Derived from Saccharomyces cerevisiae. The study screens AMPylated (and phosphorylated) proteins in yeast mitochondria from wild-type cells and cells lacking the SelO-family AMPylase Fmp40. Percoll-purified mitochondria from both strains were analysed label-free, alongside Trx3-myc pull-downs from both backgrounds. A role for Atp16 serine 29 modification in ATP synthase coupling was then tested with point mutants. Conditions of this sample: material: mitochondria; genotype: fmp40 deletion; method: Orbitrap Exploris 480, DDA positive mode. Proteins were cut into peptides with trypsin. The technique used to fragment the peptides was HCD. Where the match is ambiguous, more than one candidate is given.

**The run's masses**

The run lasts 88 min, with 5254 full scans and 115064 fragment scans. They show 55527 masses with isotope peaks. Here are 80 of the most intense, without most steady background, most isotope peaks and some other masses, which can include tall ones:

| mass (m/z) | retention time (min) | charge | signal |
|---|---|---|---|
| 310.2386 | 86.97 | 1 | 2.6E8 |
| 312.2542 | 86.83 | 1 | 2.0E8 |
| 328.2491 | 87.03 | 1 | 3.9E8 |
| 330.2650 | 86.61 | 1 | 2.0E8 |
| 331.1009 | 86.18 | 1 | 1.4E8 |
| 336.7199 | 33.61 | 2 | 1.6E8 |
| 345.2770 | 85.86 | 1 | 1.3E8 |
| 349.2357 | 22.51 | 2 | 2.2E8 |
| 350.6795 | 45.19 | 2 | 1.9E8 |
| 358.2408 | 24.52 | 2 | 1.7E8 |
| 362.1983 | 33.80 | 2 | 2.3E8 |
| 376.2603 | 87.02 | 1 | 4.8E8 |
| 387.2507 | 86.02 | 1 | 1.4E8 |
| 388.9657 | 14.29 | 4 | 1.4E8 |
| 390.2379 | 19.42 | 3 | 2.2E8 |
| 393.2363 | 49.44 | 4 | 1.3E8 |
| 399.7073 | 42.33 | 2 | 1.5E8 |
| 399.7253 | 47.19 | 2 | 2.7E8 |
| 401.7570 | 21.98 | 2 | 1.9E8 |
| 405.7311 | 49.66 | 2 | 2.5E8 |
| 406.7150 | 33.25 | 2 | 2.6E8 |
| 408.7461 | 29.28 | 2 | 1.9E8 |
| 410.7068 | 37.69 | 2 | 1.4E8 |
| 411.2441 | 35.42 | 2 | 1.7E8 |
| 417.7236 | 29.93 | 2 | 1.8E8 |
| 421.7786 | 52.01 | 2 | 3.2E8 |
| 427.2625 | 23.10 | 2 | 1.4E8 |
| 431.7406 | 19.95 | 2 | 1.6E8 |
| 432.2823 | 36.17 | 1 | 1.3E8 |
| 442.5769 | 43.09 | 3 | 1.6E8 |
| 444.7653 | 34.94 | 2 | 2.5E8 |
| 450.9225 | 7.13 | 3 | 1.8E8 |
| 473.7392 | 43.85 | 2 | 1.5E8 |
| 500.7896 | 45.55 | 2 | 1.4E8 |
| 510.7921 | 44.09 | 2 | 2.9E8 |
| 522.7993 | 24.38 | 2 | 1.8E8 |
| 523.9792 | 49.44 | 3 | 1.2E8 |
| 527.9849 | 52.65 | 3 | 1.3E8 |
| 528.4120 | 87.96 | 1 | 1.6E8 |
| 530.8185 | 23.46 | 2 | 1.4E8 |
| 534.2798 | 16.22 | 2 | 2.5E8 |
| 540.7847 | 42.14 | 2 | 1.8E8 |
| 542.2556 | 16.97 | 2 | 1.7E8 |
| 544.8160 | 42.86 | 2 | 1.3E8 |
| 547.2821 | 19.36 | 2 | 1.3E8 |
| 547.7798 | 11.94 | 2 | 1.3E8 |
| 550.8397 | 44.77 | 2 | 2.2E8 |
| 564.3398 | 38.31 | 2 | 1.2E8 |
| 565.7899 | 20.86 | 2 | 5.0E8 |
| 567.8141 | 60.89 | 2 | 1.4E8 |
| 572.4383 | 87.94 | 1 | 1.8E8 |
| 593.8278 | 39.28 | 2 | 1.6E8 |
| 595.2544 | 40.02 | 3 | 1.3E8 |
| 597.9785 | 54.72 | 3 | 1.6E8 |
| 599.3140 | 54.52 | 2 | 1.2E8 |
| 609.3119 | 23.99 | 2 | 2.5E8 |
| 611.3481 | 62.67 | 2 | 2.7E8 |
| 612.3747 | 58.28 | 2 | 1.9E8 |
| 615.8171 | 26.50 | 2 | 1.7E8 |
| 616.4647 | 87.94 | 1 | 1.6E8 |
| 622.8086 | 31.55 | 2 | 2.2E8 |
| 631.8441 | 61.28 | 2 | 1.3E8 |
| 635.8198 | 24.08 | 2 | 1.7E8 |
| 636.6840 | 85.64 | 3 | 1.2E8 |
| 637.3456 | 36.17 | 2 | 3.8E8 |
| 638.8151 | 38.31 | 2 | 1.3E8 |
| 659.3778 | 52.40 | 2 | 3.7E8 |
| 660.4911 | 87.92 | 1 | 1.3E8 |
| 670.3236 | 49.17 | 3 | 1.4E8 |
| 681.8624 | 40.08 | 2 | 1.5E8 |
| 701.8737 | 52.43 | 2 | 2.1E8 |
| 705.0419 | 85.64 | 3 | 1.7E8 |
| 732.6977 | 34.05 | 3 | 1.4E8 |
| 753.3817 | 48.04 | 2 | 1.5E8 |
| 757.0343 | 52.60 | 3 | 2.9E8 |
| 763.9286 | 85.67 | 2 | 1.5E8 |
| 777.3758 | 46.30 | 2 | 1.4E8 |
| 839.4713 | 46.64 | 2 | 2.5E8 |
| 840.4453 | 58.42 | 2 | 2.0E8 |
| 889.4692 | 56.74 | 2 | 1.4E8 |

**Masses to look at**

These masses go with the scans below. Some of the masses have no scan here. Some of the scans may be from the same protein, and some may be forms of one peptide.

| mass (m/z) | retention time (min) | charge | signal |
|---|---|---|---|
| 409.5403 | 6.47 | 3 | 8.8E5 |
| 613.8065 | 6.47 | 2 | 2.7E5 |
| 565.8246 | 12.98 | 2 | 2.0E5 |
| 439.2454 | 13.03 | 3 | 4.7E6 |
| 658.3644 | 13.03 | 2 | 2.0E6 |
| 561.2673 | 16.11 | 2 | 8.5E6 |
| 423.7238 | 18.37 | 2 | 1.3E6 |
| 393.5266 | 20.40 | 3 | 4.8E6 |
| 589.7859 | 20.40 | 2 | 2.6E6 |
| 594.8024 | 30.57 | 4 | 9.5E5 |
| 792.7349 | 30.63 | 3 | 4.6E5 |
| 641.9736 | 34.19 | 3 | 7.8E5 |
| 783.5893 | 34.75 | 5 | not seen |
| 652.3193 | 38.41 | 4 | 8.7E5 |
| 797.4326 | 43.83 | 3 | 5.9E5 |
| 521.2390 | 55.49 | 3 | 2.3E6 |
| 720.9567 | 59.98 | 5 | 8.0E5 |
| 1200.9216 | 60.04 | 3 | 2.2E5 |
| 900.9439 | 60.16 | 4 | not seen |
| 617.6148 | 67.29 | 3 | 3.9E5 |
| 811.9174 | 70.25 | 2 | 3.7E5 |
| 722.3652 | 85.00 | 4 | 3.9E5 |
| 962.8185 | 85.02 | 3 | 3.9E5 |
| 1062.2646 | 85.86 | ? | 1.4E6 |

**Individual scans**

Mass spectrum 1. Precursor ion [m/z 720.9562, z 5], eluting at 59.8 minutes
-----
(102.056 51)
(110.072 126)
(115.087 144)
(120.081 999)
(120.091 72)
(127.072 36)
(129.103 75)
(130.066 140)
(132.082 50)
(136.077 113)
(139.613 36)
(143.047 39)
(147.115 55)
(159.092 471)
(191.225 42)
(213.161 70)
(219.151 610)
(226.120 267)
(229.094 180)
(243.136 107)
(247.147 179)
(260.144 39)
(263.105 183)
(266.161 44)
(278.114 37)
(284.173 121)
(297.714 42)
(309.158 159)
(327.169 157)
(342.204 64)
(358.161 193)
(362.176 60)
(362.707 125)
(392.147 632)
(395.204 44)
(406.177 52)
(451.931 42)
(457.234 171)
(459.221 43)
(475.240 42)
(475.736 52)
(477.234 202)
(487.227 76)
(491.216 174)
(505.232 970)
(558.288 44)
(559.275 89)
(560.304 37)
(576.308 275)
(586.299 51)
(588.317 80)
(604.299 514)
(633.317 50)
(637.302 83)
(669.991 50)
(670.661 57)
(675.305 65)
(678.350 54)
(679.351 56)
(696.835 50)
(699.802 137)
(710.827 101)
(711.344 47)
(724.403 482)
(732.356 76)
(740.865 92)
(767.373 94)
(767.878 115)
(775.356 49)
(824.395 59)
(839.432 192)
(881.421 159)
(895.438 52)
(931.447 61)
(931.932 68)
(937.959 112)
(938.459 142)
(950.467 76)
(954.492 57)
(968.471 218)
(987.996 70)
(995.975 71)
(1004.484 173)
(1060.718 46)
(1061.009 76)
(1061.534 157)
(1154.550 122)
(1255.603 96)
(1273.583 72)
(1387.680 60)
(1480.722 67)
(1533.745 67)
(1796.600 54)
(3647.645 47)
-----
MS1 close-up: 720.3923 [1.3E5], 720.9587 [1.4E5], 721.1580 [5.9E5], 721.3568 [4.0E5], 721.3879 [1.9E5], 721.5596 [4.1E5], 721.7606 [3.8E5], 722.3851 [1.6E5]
Candidates, best first:
1. FVNNIFPYHGYIHNYGAIPQTWEDPTIEHK: 90%
Assignments:
120.08 → imm. F
219.15 → a2
724.40 → y6
159.09 → imm. W
968.47 → y8
839.43 → y7
247.15 → b2
1004.48 → b17^2
309.16 → internal PQT-H2O
327.17 → internal PQT
110.07 → imm. H
362.71 → y6^2
1154.55 → y9
284.17 → y2
136.08 → imm. Y
1255.60 → y10
740.87 → y12^2
588.32 → b5
1061.01 → b18^2
732.36 → y12-NH3^2
950.47 → y8-H2O
129.10 → y1-H2O
995.98 → b17-NH3^2
931.93 → b15-NH3^2
1480.72 → y12
931.45 → b15-H2O^2
824.40 → y14-NH3^2
147.12 → y1
475.74 → y8-H2O^2
406.18 → internal NYGA
102.06 → imm. E
586.30 → b10-H2O^2
669.99 → b17^3
266.16 → y2-H2O
395.20 → y3-H2O
475.24 → b4

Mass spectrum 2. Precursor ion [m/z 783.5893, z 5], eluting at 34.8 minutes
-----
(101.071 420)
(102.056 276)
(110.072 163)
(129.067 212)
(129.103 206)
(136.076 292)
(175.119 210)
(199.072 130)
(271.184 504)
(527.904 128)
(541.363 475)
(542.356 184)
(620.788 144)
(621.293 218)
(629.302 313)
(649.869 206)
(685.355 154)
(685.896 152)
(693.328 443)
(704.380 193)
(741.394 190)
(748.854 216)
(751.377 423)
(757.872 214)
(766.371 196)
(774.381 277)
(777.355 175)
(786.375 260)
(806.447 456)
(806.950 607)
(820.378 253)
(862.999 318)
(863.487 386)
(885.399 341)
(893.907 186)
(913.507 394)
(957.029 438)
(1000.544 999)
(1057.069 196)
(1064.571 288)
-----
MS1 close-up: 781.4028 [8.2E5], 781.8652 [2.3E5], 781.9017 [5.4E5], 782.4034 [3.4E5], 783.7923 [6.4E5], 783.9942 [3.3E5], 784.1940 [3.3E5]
Candidates, best first:
1. QLQAQHHPDMAQQGSEQSSTLNQAYHTLKDPLRR: 90%
Assignments:
1000.54 → y17^2
806.95 → y13^2 M+1
271.18 → y4^2
541.36 → y4
806.45 → y13^2
693.33 → b12^2
957.03 → y16^2
101.07 → a1
913.51 → y15^2
885.40 → b16-NH3^2
863.00 → y14^2
629.30 → b11^2
136.08 → imm. Y
1064.57 → y18^2
102.06 → imm. E
820.38 → b15-H2O^2
621.29 → b11-NH3^2 M+1
748.85 → b13-NH3^2
175.12 → y1
649.87 → y10^2
893.91 → b16^2
777.36 → b14-NH3^2
110.07 → imm. H
620.79 → b11-NH3^2

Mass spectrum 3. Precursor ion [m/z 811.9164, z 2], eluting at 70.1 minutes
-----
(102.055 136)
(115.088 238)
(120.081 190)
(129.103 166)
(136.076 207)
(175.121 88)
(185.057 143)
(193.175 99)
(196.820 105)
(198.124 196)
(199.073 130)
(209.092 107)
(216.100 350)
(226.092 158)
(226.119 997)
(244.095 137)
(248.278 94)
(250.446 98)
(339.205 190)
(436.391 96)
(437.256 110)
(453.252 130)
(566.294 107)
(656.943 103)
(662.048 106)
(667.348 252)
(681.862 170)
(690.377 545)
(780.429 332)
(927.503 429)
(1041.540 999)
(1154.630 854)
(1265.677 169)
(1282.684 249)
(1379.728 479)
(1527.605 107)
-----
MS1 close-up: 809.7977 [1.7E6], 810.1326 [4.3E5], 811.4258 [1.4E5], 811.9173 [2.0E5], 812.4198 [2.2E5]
Candidates, best first:
1. NEPQINFLTEYVR: 99%
Assignments:
1041.54 → y8
226.12 → internal PQ
1154.63 → y9
690.38 → y11^2
1379.73 → y11
927.50 → y7
216.10 → a2
780.43 → y6
667.35 → y5
1282.68 → y10
136.08 → imm. Y
198.12 → internal PQ-CO
120.08 → imm. F
339.21 → internal PQI
681.86 → y11-NH3^2
1265.68 → y10-NH3
244.10 → b2
102.06 → imm. E
453.25 → internal PQIN
437.26 → y3
566.29 → y4
175.12 → y1

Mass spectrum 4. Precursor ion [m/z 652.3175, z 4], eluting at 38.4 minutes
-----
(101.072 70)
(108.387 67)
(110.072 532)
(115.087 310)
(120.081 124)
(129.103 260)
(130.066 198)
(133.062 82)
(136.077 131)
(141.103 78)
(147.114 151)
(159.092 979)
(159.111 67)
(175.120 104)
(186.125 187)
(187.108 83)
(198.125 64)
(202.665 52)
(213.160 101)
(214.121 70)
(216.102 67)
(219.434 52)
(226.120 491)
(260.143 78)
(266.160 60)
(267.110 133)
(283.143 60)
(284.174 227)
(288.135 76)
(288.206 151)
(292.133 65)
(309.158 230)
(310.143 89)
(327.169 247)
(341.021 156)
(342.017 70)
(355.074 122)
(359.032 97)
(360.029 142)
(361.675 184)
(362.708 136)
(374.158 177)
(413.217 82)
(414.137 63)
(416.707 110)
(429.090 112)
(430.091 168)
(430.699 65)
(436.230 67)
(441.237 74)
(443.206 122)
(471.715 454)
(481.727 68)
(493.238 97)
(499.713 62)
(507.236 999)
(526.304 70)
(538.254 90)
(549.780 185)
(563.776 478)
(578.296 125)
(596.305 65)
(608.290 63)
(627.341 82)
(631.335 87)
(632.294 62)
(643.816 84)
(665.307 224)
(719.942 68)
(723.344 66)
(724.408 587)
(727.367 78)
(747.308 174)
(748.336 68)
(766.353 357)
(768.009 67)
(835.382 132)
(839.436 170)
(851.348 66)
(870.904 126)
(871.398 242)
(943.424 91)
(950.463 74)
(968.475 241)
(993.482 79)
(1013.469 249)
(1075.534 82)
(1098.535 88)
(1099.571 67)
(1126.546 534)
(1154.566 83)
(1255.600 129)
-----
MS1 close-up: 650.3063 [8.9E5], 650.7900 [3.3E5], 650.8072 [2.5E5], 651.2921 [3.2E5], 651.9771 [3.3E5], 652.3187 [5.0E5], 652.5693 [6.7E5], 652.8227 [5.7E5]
Relative to scan 1, this peptide measures about 994.50 Da lighter. The peaks in common include scan 1's y1, y2, y6, y6^2, y7, y8, y9 and y10. Moved by the same mass, divided by the ion's charge: that scan's b17^2 to 507.24 (b9^2 here).
Candidates, best first:
1. HGYIHNYGAIPQTWEDPTIEHK: 99%
Assignments:
507.24 → b9^2
159.09 → imm. W
724.41 → y6
1126.55 → b10
110.07 → imm. H
226.12 → internal PQ
563.78 → b10^2
471.72 → b8^2
129.10 → y1-H2O
1013.47 → b9
327.17 → internal PQT
968.48 → y8
309.16 → internal PQT-H2O
284.17 → y2
361.68 → b6^2
839.44 → y7
147.11 → y1
362.71 → y6^2
267.11 → internal EH
136.08 → imm. Y
1255.60 → y10
578.30 → internal PTIEH
443.21 → b7^2
1154.57 → y9
413.22 → y3
627.34 → y5
260.14 → internal TW-CO
288.14 → internal TW
950.46 → y8-H2O
441.24 → internal PTIE
526.30 → y4
101.07 → imm. Q
292.13 → internal YGA
198.13 → internal PQ-CO
608.29 → b5

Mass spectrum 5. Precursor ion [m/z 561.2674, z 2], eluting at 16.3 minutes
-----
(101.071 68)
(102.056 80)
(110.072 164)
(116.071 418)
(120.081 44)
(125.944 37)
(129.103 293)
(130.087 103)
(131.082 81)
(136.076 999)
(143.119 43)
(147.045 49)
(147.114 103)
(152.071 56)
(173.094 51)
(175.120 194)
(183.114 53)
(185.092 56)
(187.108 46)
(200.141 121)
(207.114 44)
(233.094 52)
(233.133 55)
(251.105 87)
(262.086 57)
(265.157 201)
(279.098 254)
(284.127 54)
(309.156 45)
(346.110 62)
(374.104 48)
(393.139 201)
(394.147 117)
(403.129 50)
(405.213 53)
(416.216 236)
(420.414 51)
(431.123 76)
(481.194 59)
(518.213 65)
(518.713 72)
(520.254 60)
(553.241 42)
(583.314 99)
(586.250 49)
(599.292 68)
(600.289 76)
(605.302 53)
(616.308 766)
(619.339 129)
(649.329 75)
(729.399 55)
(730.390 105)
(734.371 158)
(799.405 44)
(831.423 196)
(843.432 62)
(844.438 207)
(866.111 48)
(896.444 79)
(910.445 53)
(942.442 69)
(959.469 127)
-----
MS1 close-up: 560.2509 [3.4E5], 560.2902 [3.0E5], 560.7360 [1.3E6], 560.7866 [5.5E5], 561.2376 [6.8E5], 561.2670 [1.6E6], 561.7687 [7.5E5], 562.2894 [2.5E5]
Candidates, best first:
1. YDNLPNTER: 99%
Assignments:
136.08 → imm. Y
616.31 → y5
279.10 → b2
393.14 → b3
175.12 → y1
251.11 → a2
102.06 → imm. E
843.43 → y7
729.40 → y6
405.21 → y3
586.25 → b5-NH3

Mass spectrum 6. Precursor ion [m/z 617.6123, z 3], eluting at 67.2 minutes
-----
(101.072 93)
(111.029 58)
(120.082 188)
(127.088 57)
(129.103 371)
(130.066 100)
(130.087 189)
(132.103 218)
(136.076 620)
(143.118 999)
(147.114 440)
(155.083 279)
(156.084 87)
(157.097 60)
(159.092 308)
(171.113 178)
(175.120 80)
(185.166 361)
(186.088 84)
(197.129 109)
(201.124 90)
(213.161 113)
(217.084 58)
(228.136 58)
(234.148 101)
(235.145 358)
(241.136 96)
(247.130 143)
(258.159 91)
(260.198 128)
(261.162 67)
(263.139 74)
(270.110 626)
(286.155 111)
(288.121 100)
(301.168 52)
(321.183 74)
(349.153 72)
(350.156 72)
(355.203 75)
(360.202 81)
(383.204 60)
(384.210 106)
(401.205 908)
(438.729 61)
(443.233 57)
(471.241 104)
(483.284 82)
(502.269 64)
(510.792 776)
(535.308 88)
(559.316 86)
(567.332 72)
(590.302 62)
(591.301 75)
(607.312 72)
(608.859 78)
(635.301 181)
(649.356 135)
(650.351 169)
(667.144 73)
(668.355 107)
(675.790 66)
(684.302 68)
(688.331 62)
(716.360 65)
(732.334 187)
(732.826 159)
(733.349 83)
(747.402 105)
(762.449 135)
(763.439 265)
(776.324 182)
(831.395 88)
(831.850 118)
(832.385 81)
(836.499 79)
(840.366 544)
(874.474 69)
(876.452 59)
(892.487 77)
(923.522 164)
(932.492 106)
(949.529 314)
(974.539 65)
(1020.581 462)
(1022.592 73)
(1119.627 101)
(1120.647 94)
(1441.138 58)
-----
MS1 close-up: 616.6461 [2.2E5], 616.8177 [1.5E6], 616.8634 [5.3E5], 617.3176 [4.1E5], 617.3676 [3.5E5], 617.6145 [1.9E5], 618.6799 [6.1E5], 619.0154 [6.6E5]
Candidates, best first: none found

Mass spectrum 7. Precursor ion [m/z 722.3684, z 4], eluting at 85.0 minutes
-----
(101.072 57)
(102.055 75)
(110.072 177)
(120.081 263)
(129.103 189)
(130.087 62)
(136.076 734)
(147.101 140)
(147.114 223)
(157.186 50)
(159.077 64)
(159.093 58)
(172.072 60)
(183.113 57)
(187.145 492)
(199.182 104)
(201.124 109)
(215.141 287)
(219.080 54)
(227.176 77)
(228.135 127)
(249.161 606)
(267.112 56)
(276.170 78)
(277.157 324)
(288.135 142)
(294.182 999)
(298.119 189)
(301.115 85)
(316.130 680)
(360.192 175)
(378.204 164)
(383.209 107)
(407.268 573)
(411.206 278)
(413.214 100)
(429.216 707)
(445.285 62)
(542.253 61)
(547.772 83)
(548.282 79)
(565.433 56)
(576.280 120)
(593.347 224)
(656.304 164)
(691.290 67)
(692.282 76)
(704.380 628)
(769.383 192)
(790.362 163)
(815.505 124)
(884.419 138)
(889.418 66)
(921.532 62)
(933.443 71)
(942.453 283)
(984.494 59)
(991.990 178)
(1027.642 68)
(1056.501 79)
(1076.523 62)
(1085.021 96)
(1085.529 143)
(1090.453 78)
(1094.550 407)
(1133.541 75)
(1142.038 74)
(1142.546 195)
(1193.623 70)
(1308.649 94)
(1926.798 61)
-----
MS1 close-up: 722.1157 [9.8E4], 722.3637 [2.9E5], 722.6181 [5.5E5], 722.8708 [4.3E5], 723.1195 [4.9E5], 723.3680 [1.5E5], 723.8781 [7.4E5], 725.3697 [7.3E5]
Candidates, best first:
1. YLTLLNGEVGSFFHDVPLDLNEHEK: 99%
Assignments:
136.08 → imm. Y
249.16 → a2
1094.55 → y9
277.16 → b2
942.45 → y16^2
120.08 → imm. F
147.11 → y1
1142.55 → y20^2 M+1
769.38 → y6
129.10 → y1-H2O
991.99 → y17^2
110.07 → imm. H
360.19 → b3-H2O
378.20 → b3
656.30 → y5
1085.53 → y19^2 M+1
884.42 → y7
413.21 → y3
1085.02 → y19^2
1308.65 → y11
301.12 → internal NGE
547.77 → y9^2
1056.50 → y18^2
102.06 → imm. E
1133.54 → y20-NH3^2
1142.04 → y20^2
933.44 → y16-H2O^2
1193.62 → y10
130.09 → y1-NH3
1076.52 → y9-H2O
542.25 → y4

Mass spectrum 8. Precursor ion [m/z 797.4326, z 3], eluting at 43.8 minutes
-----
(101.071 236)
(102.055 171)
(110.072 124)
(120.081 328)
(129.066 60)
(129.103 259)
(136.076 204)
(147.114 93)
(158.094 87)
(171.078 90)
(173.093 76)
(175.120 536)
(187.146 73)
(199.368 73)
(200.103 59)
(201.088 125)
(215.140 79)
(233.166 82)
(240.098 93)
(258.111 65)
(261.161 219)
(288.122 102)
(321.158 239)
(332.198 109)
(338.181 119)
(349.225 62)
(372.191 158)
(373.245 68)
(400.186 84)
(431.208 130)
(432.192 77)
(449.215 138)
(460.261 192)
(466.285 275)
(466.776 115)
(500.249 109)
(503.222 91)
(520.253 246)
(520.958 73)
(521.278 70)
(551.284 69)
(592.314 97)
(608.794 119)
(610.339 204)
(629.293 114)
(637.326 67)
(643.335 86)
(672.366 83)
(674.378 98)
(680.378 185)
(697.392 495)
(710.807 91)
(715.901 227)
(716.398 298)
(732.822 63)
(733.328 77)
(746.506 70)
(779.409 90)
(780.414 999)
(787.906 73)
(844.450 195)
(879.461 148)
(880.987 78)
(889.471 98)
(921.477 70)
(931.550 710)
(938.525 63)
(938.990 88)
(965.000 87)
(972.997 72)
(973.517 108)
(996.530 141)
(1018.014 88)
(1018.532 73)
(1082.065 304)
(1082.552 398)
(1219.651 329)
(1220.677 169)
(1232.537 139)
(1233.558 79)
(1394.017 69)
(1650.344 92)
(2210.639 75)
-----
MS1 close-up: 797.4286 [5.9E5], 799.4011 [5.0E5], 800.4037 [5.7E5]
Candidates, best first:
1. AGNGVTLEDSVKPPSQIPPEVQK: 90%
Assignments:
697.39 → y6
1219.65 → y11
129.10 → y1-H2O
101.07 → a2
610.34 → y11^2
102.06 → imm. E
996.53 → y18^2
500.25 → b6
674.38 → y12^2
889.47 → y16^2
147.11 → y1
938.53 → y8
129.07 → b2

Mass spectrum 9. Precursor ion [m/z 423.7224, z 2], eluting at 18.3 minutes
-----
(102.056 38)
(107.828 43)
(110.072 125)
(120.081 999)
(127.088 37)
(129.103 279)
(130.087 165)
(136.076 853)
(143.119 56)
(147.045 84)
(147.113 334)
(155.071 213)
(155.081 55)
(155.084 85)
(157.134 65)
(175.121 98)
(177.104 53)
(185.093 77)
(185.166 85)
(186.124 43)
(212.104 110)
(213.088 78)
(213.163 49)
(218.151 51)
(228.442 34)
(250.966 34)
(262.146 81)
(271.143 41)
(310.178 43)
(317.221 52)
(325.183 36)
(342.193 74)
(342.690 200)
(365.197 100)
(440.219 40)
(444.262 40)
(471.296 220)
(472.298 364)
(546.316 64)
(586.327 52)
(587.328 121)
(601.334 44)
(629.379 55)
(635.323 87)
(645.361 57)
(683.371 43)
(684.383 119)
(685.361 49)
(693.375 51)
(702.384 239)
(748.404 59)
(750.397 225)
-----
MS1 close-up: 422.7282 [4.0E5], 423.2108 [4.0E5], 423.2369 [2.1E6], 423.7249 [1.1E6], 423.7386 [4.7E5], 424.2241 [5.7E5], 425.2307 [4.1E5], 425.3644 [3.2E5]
Candidates, best first: none found

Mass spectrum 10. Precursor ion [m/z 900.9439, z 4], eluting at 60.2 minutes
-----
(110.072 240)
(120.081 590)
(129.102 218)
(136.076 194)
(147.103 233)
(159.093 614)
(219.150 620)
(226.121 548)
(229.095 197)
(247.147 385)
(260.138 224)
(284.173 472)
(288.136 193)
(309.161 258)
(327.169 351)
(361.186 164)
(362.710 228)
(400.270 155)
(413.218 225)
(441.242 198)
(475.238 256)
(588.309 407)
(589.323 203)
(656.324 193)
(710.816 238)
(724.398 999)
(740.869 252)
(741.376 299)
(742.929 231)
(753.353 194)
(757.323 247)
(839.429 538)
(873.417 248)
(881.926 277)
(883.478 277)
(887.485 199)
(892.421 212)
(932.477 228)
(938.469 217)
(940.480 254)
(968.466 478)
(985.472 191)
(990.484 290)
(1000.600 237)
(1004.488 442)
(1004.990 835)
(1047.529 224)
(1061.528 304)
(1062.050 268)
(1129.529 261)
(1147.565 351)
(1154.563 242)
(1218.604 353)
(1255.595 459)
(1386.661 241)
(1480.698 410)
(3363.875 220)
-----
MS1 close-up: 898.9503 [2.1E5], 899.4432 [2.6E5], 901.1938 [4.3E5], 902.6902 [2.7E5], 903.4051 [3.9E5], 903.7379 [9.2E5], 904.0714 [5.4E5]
Same neutral mass as scan 1, at another charge and at about the same time. Recurring here: scan 1's y6, y6^2, y7, y8, y9, y10, y12 and y12^2.
Candidates, best first:
1. FVNNIFPYHGYIHNYGAIPQTWEDPTIEHK: 90%
Assignments:
724.40 → y6
1004.99 → b17^2 M+1
219.15 → a2
159.09 → imm. W
120.08 → imm. F
226.12 → internal PQ
839.43 → y7
968.47 → y8
284.17 → y2
1255.60 → y10
1004.49 → b17^2
1480.70 → y12
588.31 → b5
247.15 → b2
327.17 → internal PQT
741.38 → y12^2 M+1
475.24 → b4
740.87 → y12^2
757.32 → internal PQTWED
1154.56 → y9
110.07 → imm. H
362.71 → y6^2
413.22 → y3
129.10 → y1-H2O
229.10 → internal NN
136.08 → imm. Y
288.14 → internal TW
361.19 → b3

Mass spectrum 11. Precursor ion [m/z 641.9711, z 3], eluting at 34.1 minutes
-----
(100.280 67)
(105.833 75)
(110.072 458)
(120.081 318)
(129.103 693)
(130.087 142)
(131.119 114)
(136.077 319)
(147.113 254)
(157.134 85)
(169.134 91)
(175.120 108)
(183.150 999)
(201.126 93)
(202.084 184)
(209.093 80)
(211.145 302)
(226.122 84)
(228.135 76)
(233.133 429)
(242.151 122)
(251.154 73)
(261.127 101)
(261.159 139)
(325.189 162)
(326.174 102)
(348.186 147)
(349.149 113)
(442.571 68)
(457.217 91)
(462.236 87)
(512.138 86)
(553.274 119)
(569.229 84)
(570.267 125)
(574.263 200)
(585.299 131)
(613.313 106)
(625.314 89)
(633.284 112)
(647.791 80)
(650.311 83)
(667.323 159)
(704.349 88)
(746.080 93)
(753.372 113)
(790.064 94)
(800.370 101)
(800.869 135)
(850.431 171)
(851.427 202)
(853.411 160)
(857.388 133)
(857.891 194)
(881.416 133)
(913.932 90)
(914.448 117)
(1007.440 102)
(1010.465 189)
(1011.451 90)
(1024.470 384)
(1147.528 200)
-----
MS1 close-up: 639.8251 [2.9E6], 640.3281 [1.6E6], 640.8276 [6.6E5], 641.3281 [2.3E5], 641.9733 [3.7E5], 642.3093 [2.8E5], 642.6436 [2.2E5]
Candidates, best first:
1. PLNSFAFHEQYQNSNK: 99%
Assignments:
183.15 → a2
129.10 → y1-H2O
110.07 → imm. H
136.08 → imm. Y
120.08 → imm. F
211.15 → b2
147.11 → y1
574.26 → y9^2
1147.53 → y9
857.89 → y14^2 M+1
1010.47 → y8
202.08 → internal NS
325.19 → b3
348.19 → y3
130.09 → y1-NH3
261.16 → y2
800.87 → y13^2 M+1
857.39 → y14^2
881.42 → y7
914.45 → b8
753.37 → y6
613.31 → b6-NH3
800.37 → y13^2
913.93 → y15^2
462.24 → y4
647.79 → y10^2
228.14 → internal LN

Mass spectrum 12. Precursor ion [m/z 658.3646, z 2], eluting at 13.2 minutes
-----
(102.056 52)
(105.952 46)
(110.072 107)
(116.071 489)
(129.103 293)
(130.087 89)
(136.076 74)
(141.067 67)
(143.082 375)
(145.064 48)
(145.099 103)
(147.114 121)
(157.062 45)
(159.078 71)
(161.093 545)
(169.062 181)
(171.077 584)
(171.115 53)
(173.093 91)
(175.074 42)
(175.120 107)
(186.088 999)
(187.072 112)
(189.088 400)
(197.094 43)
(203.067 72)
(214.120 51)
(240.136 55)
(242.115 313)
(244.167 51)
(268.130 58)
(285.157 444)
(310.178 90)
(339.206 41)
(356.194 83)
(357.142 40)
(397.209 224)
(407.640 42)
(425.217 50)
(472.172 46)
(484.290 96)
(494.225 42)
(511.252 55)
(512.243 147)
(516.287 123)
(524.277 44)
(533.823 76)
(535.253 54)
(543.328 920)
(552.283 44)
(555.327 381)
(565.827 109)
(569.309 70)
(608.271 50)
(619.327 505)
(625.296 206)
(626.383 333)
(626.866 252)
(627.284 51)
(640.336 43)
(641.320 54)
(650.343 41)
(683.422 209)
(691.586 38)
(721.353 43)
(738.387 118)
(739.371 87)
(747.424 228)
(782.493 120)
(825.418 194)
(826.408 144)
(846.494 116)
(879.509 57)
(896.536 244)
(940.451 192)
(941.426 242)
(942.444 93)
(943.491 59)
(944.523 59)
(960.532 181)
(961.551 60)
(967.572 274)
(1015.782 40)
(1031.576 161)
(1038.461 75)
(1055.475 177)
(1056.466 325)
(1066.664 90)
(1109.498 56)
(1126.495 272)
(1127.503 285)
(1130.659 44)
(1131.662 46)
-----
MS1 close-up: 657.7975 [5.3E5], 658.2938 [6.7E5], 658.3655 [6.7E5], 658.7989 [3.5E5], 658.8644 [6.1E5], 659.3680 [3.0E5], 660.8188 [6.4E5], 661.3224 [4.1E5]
Candidates, best first:
1. GQVANVKPSLM(+15.99)R: 99%
Assignments:
186.09 → b2
619.33 → y5
285.16 → b3
555.33 → y5-CH4SO
967.57 → y9-CH4SO
896.54 → y8-CH4SO
747.42 → y6
683.42 → y6-CH4SO
169.06 → b2-NH3
960.53 → y8
1031.58 → y9
516.29 → y9^2
782.49 → y7-CH4SO
846.49 → y7
565.83 → y10^2
175.12 → y1
484.29 → y9-CH4SO^2
356.19 → b4
533.82 → y10-CH4SO^2
569.31 → b6
268.13 → b3-NH3
1131.66 → y10 M+1
1130.66 → y10
552.28 → b6-NH3
Likely also present: STADDSLNNSYK/2 at m/z 657.80, with y1 147.11, b2 189.09, y2 310.18, y3 397.21, y4 511.25, y5 625.30, y6 738.39, y7 825.42, y9 1055.48

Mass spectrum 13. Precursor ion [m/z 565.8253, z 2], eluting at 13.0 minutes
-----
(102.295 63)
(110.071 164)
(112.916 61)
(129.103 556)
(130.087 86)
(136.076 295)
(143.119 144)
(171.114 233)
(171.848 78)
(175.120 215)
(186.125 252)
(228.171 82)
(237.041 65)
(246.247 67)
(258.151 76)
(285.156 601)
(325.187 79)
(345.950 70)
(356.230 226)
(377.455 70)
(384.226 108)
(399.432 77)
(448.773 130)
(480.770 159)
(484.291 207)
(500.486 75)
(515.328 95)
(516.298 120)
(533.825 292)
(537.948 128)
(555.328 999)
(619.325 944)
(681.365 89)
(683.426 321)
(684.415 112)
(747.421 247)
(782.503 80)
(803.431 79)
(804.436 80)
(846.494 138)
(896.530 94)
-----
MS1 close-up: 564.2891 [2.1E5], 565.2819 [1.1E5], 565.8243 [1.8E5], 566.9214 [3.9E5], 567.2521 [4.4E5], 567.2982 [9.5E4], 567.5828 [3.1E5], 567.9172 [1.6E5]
Relative to scan 12, the neutral mass is about 185.08 Da lighter. Recurring here: scan 12's y1, y5, y6 and y7. Moved by the same mass: that scan's b4 to 171.11 (b2 here), b6 to 384.23 (b4 here).
Candidates, best first:
1. VANVKPSLM(+15.99)R: 99%
Assignments:
555.33 → y5-CH4SO
619.33 → y5
285.16 → b3
683.43 → y6-CH4SO
533.83 → prec-CH4SO^2
747.42 → y6
171.11 → b2
356.23 → a4
175.12 → y1
480.77 → y8^2
143.12 → a2
846.49 → y7
448.77 → y8-CH4SO^2
384.23 → b4
896.53 → y8-CH4SO

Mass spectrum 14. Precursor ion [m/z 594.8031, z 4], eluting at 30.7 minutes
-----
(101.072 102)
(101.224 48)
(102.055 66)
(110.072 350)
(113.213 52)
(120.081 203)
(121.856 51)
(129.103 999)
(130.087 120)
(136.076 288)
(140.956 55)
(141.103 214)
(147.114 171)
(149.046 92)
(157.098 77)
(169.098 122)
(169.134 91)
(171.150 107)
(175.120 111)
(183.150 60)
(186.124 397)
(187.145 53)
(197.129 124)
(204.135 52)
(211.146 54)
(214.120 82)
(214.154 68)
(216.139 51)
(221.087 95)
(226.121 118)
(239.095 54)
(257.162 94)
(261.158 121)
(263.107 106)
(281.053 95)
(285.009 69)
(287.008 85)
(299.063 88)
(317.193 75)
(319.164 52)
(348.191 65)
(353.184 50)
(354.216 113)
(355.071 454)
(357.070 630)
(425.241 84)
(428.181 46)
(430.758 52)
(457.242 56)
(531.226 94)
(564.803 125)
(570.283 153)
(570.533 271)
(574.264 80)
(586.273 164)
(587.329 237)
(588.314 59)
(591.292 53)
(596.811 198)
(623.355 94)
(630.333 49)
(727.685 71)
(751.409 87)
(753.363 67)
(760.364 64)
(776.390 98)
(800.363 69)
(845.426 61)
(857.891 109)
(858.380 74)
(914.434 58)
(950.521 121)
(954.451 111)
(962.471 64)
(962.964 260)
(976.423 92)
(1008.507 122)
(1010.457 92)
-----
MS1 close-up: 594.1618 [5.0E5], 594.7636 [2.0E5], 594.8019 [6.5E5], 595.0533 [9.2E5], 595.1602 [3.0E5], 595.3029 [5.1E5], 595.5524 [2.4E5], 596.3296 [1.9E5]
Compared with scan 11, this peptide measures about 452.29 Da heavier. Shared peaks include scan 11's y1, y2, y3, y6, y8, y9^2 and y13^2.
Candidates, best first:
1. VPAGKPLNSFAFHEQYQNSNK: 90%
Assignments:
129.10 → y1-H2O
110.07 → imm. H
136.08 → imm. Y
120.08 → imm. F
147.11 → y1
197.13 → b2
261.16 → y2
130.09 → y1-NH3
101.07 → imm. Q
1010.46 → y8
169.13 → a2
574.26 → y9^2
800.36 → y13^2
753.36 → y6
102.06 → imm. E
348.19 → y3
962.47 → y16^2

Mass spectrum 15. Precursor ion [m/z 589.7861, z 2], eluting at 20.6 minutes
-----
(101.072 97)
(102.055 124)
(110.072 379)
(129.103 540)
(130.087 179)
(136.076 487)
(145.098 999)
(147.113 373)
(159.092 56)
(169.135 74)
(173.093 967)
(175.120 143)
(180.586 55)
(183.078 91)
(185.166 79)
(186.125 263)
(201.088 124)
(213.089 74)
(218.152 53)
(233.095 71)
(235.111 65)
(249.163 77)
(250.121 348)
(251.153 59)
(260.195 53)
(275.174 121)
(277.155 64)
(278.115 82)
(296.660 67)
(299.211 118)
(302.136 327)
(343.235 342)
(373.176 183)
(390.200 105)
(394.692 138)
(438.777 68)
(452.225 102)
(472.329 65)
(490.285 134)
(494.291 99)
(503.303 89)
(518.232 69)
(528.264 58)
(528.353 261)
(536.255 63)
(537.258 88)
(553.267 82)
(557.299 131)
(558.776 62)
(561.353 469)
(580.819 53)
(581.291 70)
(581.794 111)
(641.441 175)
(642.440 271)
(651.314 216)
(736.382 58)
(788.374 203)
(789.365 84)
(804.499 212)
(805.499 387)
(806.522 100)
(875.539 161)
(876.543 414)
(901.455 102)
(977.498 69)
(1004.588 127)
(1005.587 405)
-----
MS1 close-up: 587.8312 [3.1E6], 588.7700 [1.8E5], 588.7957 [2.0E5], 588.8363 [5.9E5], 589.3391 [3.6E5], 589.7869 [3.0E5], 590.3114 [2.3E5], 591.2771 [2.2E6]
Candidates, best first:
1. NYLHNFN(+0.98)GAK: 98%
Assignments:
129.10 → y1-H2O
136.08 → imm. Y
110.07 → imm. H
147.11 → y1
250.12 → a2
651.31 → y6
788.37 → y7
373.18 → y4-NH3
130.09 → y1-NH3
394.69 → y7^2
275.17 → y3
390.20 → y4
901.46 → y8
537.26 → y5
789.37 → b6
278.12 → b2
528.26 → b4
218.15 → y2

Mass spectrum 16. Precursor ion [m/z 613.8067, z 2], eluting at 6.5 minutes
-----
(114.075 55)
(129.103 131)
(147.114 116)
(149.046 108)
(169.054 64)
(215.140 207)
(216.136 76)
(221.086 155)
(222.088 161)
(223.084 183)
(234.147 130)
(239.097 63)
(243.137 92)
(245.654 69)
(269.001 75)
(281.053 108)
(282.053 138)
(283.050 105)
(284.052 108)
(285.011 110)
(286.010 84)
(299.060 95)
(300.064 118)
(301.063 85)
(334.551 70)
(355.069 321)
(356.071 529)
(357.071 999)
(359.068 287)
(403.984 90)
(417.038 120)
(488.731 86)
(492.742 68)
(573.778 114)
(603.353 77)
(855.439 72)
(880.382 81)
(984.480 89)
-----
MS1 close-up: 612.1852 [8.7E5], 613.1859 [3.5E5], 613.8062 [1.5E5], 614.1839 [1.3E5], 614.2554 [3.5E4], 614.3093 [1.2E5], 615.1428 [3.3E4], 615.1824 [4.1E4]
Candidates, best first:
1. LEEDHQQLSK: 99%
Assignments:
215.14 → a2
129.10 → y1-H2O
234.15 → y2
147.11 → y1
243.14 → b2
984.48 → y8
488.73 → b8-NH3^2
880.38 → b7
603.35 → y5
216.14 → y2-H2O
855.44 → y7
492.74 → y8^2

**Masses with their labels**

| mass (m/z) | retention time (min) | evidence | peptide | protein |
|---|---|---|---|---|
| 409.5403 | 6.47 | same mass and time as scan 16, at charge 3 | LEEDHQQLSK | MRPL50 |
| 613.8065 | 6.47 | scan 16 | LEEDHQQLSK | MRPL50 |
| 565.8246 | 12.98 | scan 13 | VANVKPSLM(+15.99)R | MRPL50 |
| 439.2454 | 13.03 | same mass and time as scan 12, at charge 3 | GQVANVKPSLM(+15.99)R | MRPL50 |
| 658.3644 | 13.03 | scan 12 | GQVANVKPSLM(+15.99)R | MRPL50 |
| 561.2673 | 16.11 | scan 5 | YDNLPNTER | PPA2 |
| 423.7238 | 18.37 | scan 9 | not assigned | - |
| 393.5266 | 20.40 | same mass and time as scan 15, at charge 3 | NYLHNFN(+0.98)GAK | MRPL50 |
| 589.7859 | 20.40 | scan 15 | NYLHNFN(+0.98)GAK | MRPL50 |
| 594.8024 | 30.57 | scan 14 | VPAGKPLNSFAFHEQYQNSNK | PPA2 |
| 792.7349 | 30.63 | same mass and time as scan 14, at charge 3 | VPAGKPLNSFAFHEQYQNSNK | PPA2 |
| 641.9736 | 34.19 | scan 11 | PLNSFAFHEQYQNSNK | PPA2 |
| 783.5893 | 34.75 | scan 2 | QLQAQHHPDMAQQGSEQSSTLNQAYHTLKDPLRR | JAC1 |
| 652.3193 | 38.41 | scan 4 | HGYIHNYGAIPQTWEDPTIEHK | PPA2 |
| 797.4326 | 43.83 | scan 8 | AGNGVTLEDSVKPPSQIPPEVQK | PPA2 |
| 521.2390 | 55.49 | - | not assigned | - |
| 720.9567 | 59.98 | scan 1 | FVNNIFPYHGYIHNYGAIPQTWEDPTIEHK | PPA2 |
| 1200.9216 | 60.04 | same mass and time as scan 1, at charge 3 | FVNNIFPYHGYIHNYGAIPQTWEDPTIEHK | PPA2 |
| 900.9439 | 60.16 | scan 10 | FVNNIFPYHGYIHNYGAIPQTWEDPTIEHK | PPA2 |
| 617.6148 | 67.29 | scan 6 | not assigned | - |
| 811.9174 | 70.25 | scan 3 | NEPQINFLTEYVR | RIM1 |
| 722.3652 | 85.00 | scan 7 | YLTLLNGEVGSFFHDVPLDLNEHEK | PPA2 |
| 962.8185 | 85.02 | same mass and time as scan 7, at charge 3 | YLTLLNGEVGSFFHDVPLDLNEHEK | PPA2 |
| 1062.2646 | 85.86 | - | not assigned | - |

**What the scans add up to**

- Scans 1, 4, 5, 7, 8, 10, 11 and 14: 7 peptides of Inorganic pyrophosphatase, mitochondrial (PPA2, P28239). These scans cover residues 50-74, 112-141, 231-251 and 275-306 of its 310 residues.
- Scans 12, 13, 15 and 16: 4 peptides of Large ribosomal subunit protein bL9m (MRPL50, P53724). These scans cover residues 35-56 and 80-89 of its 139 residues.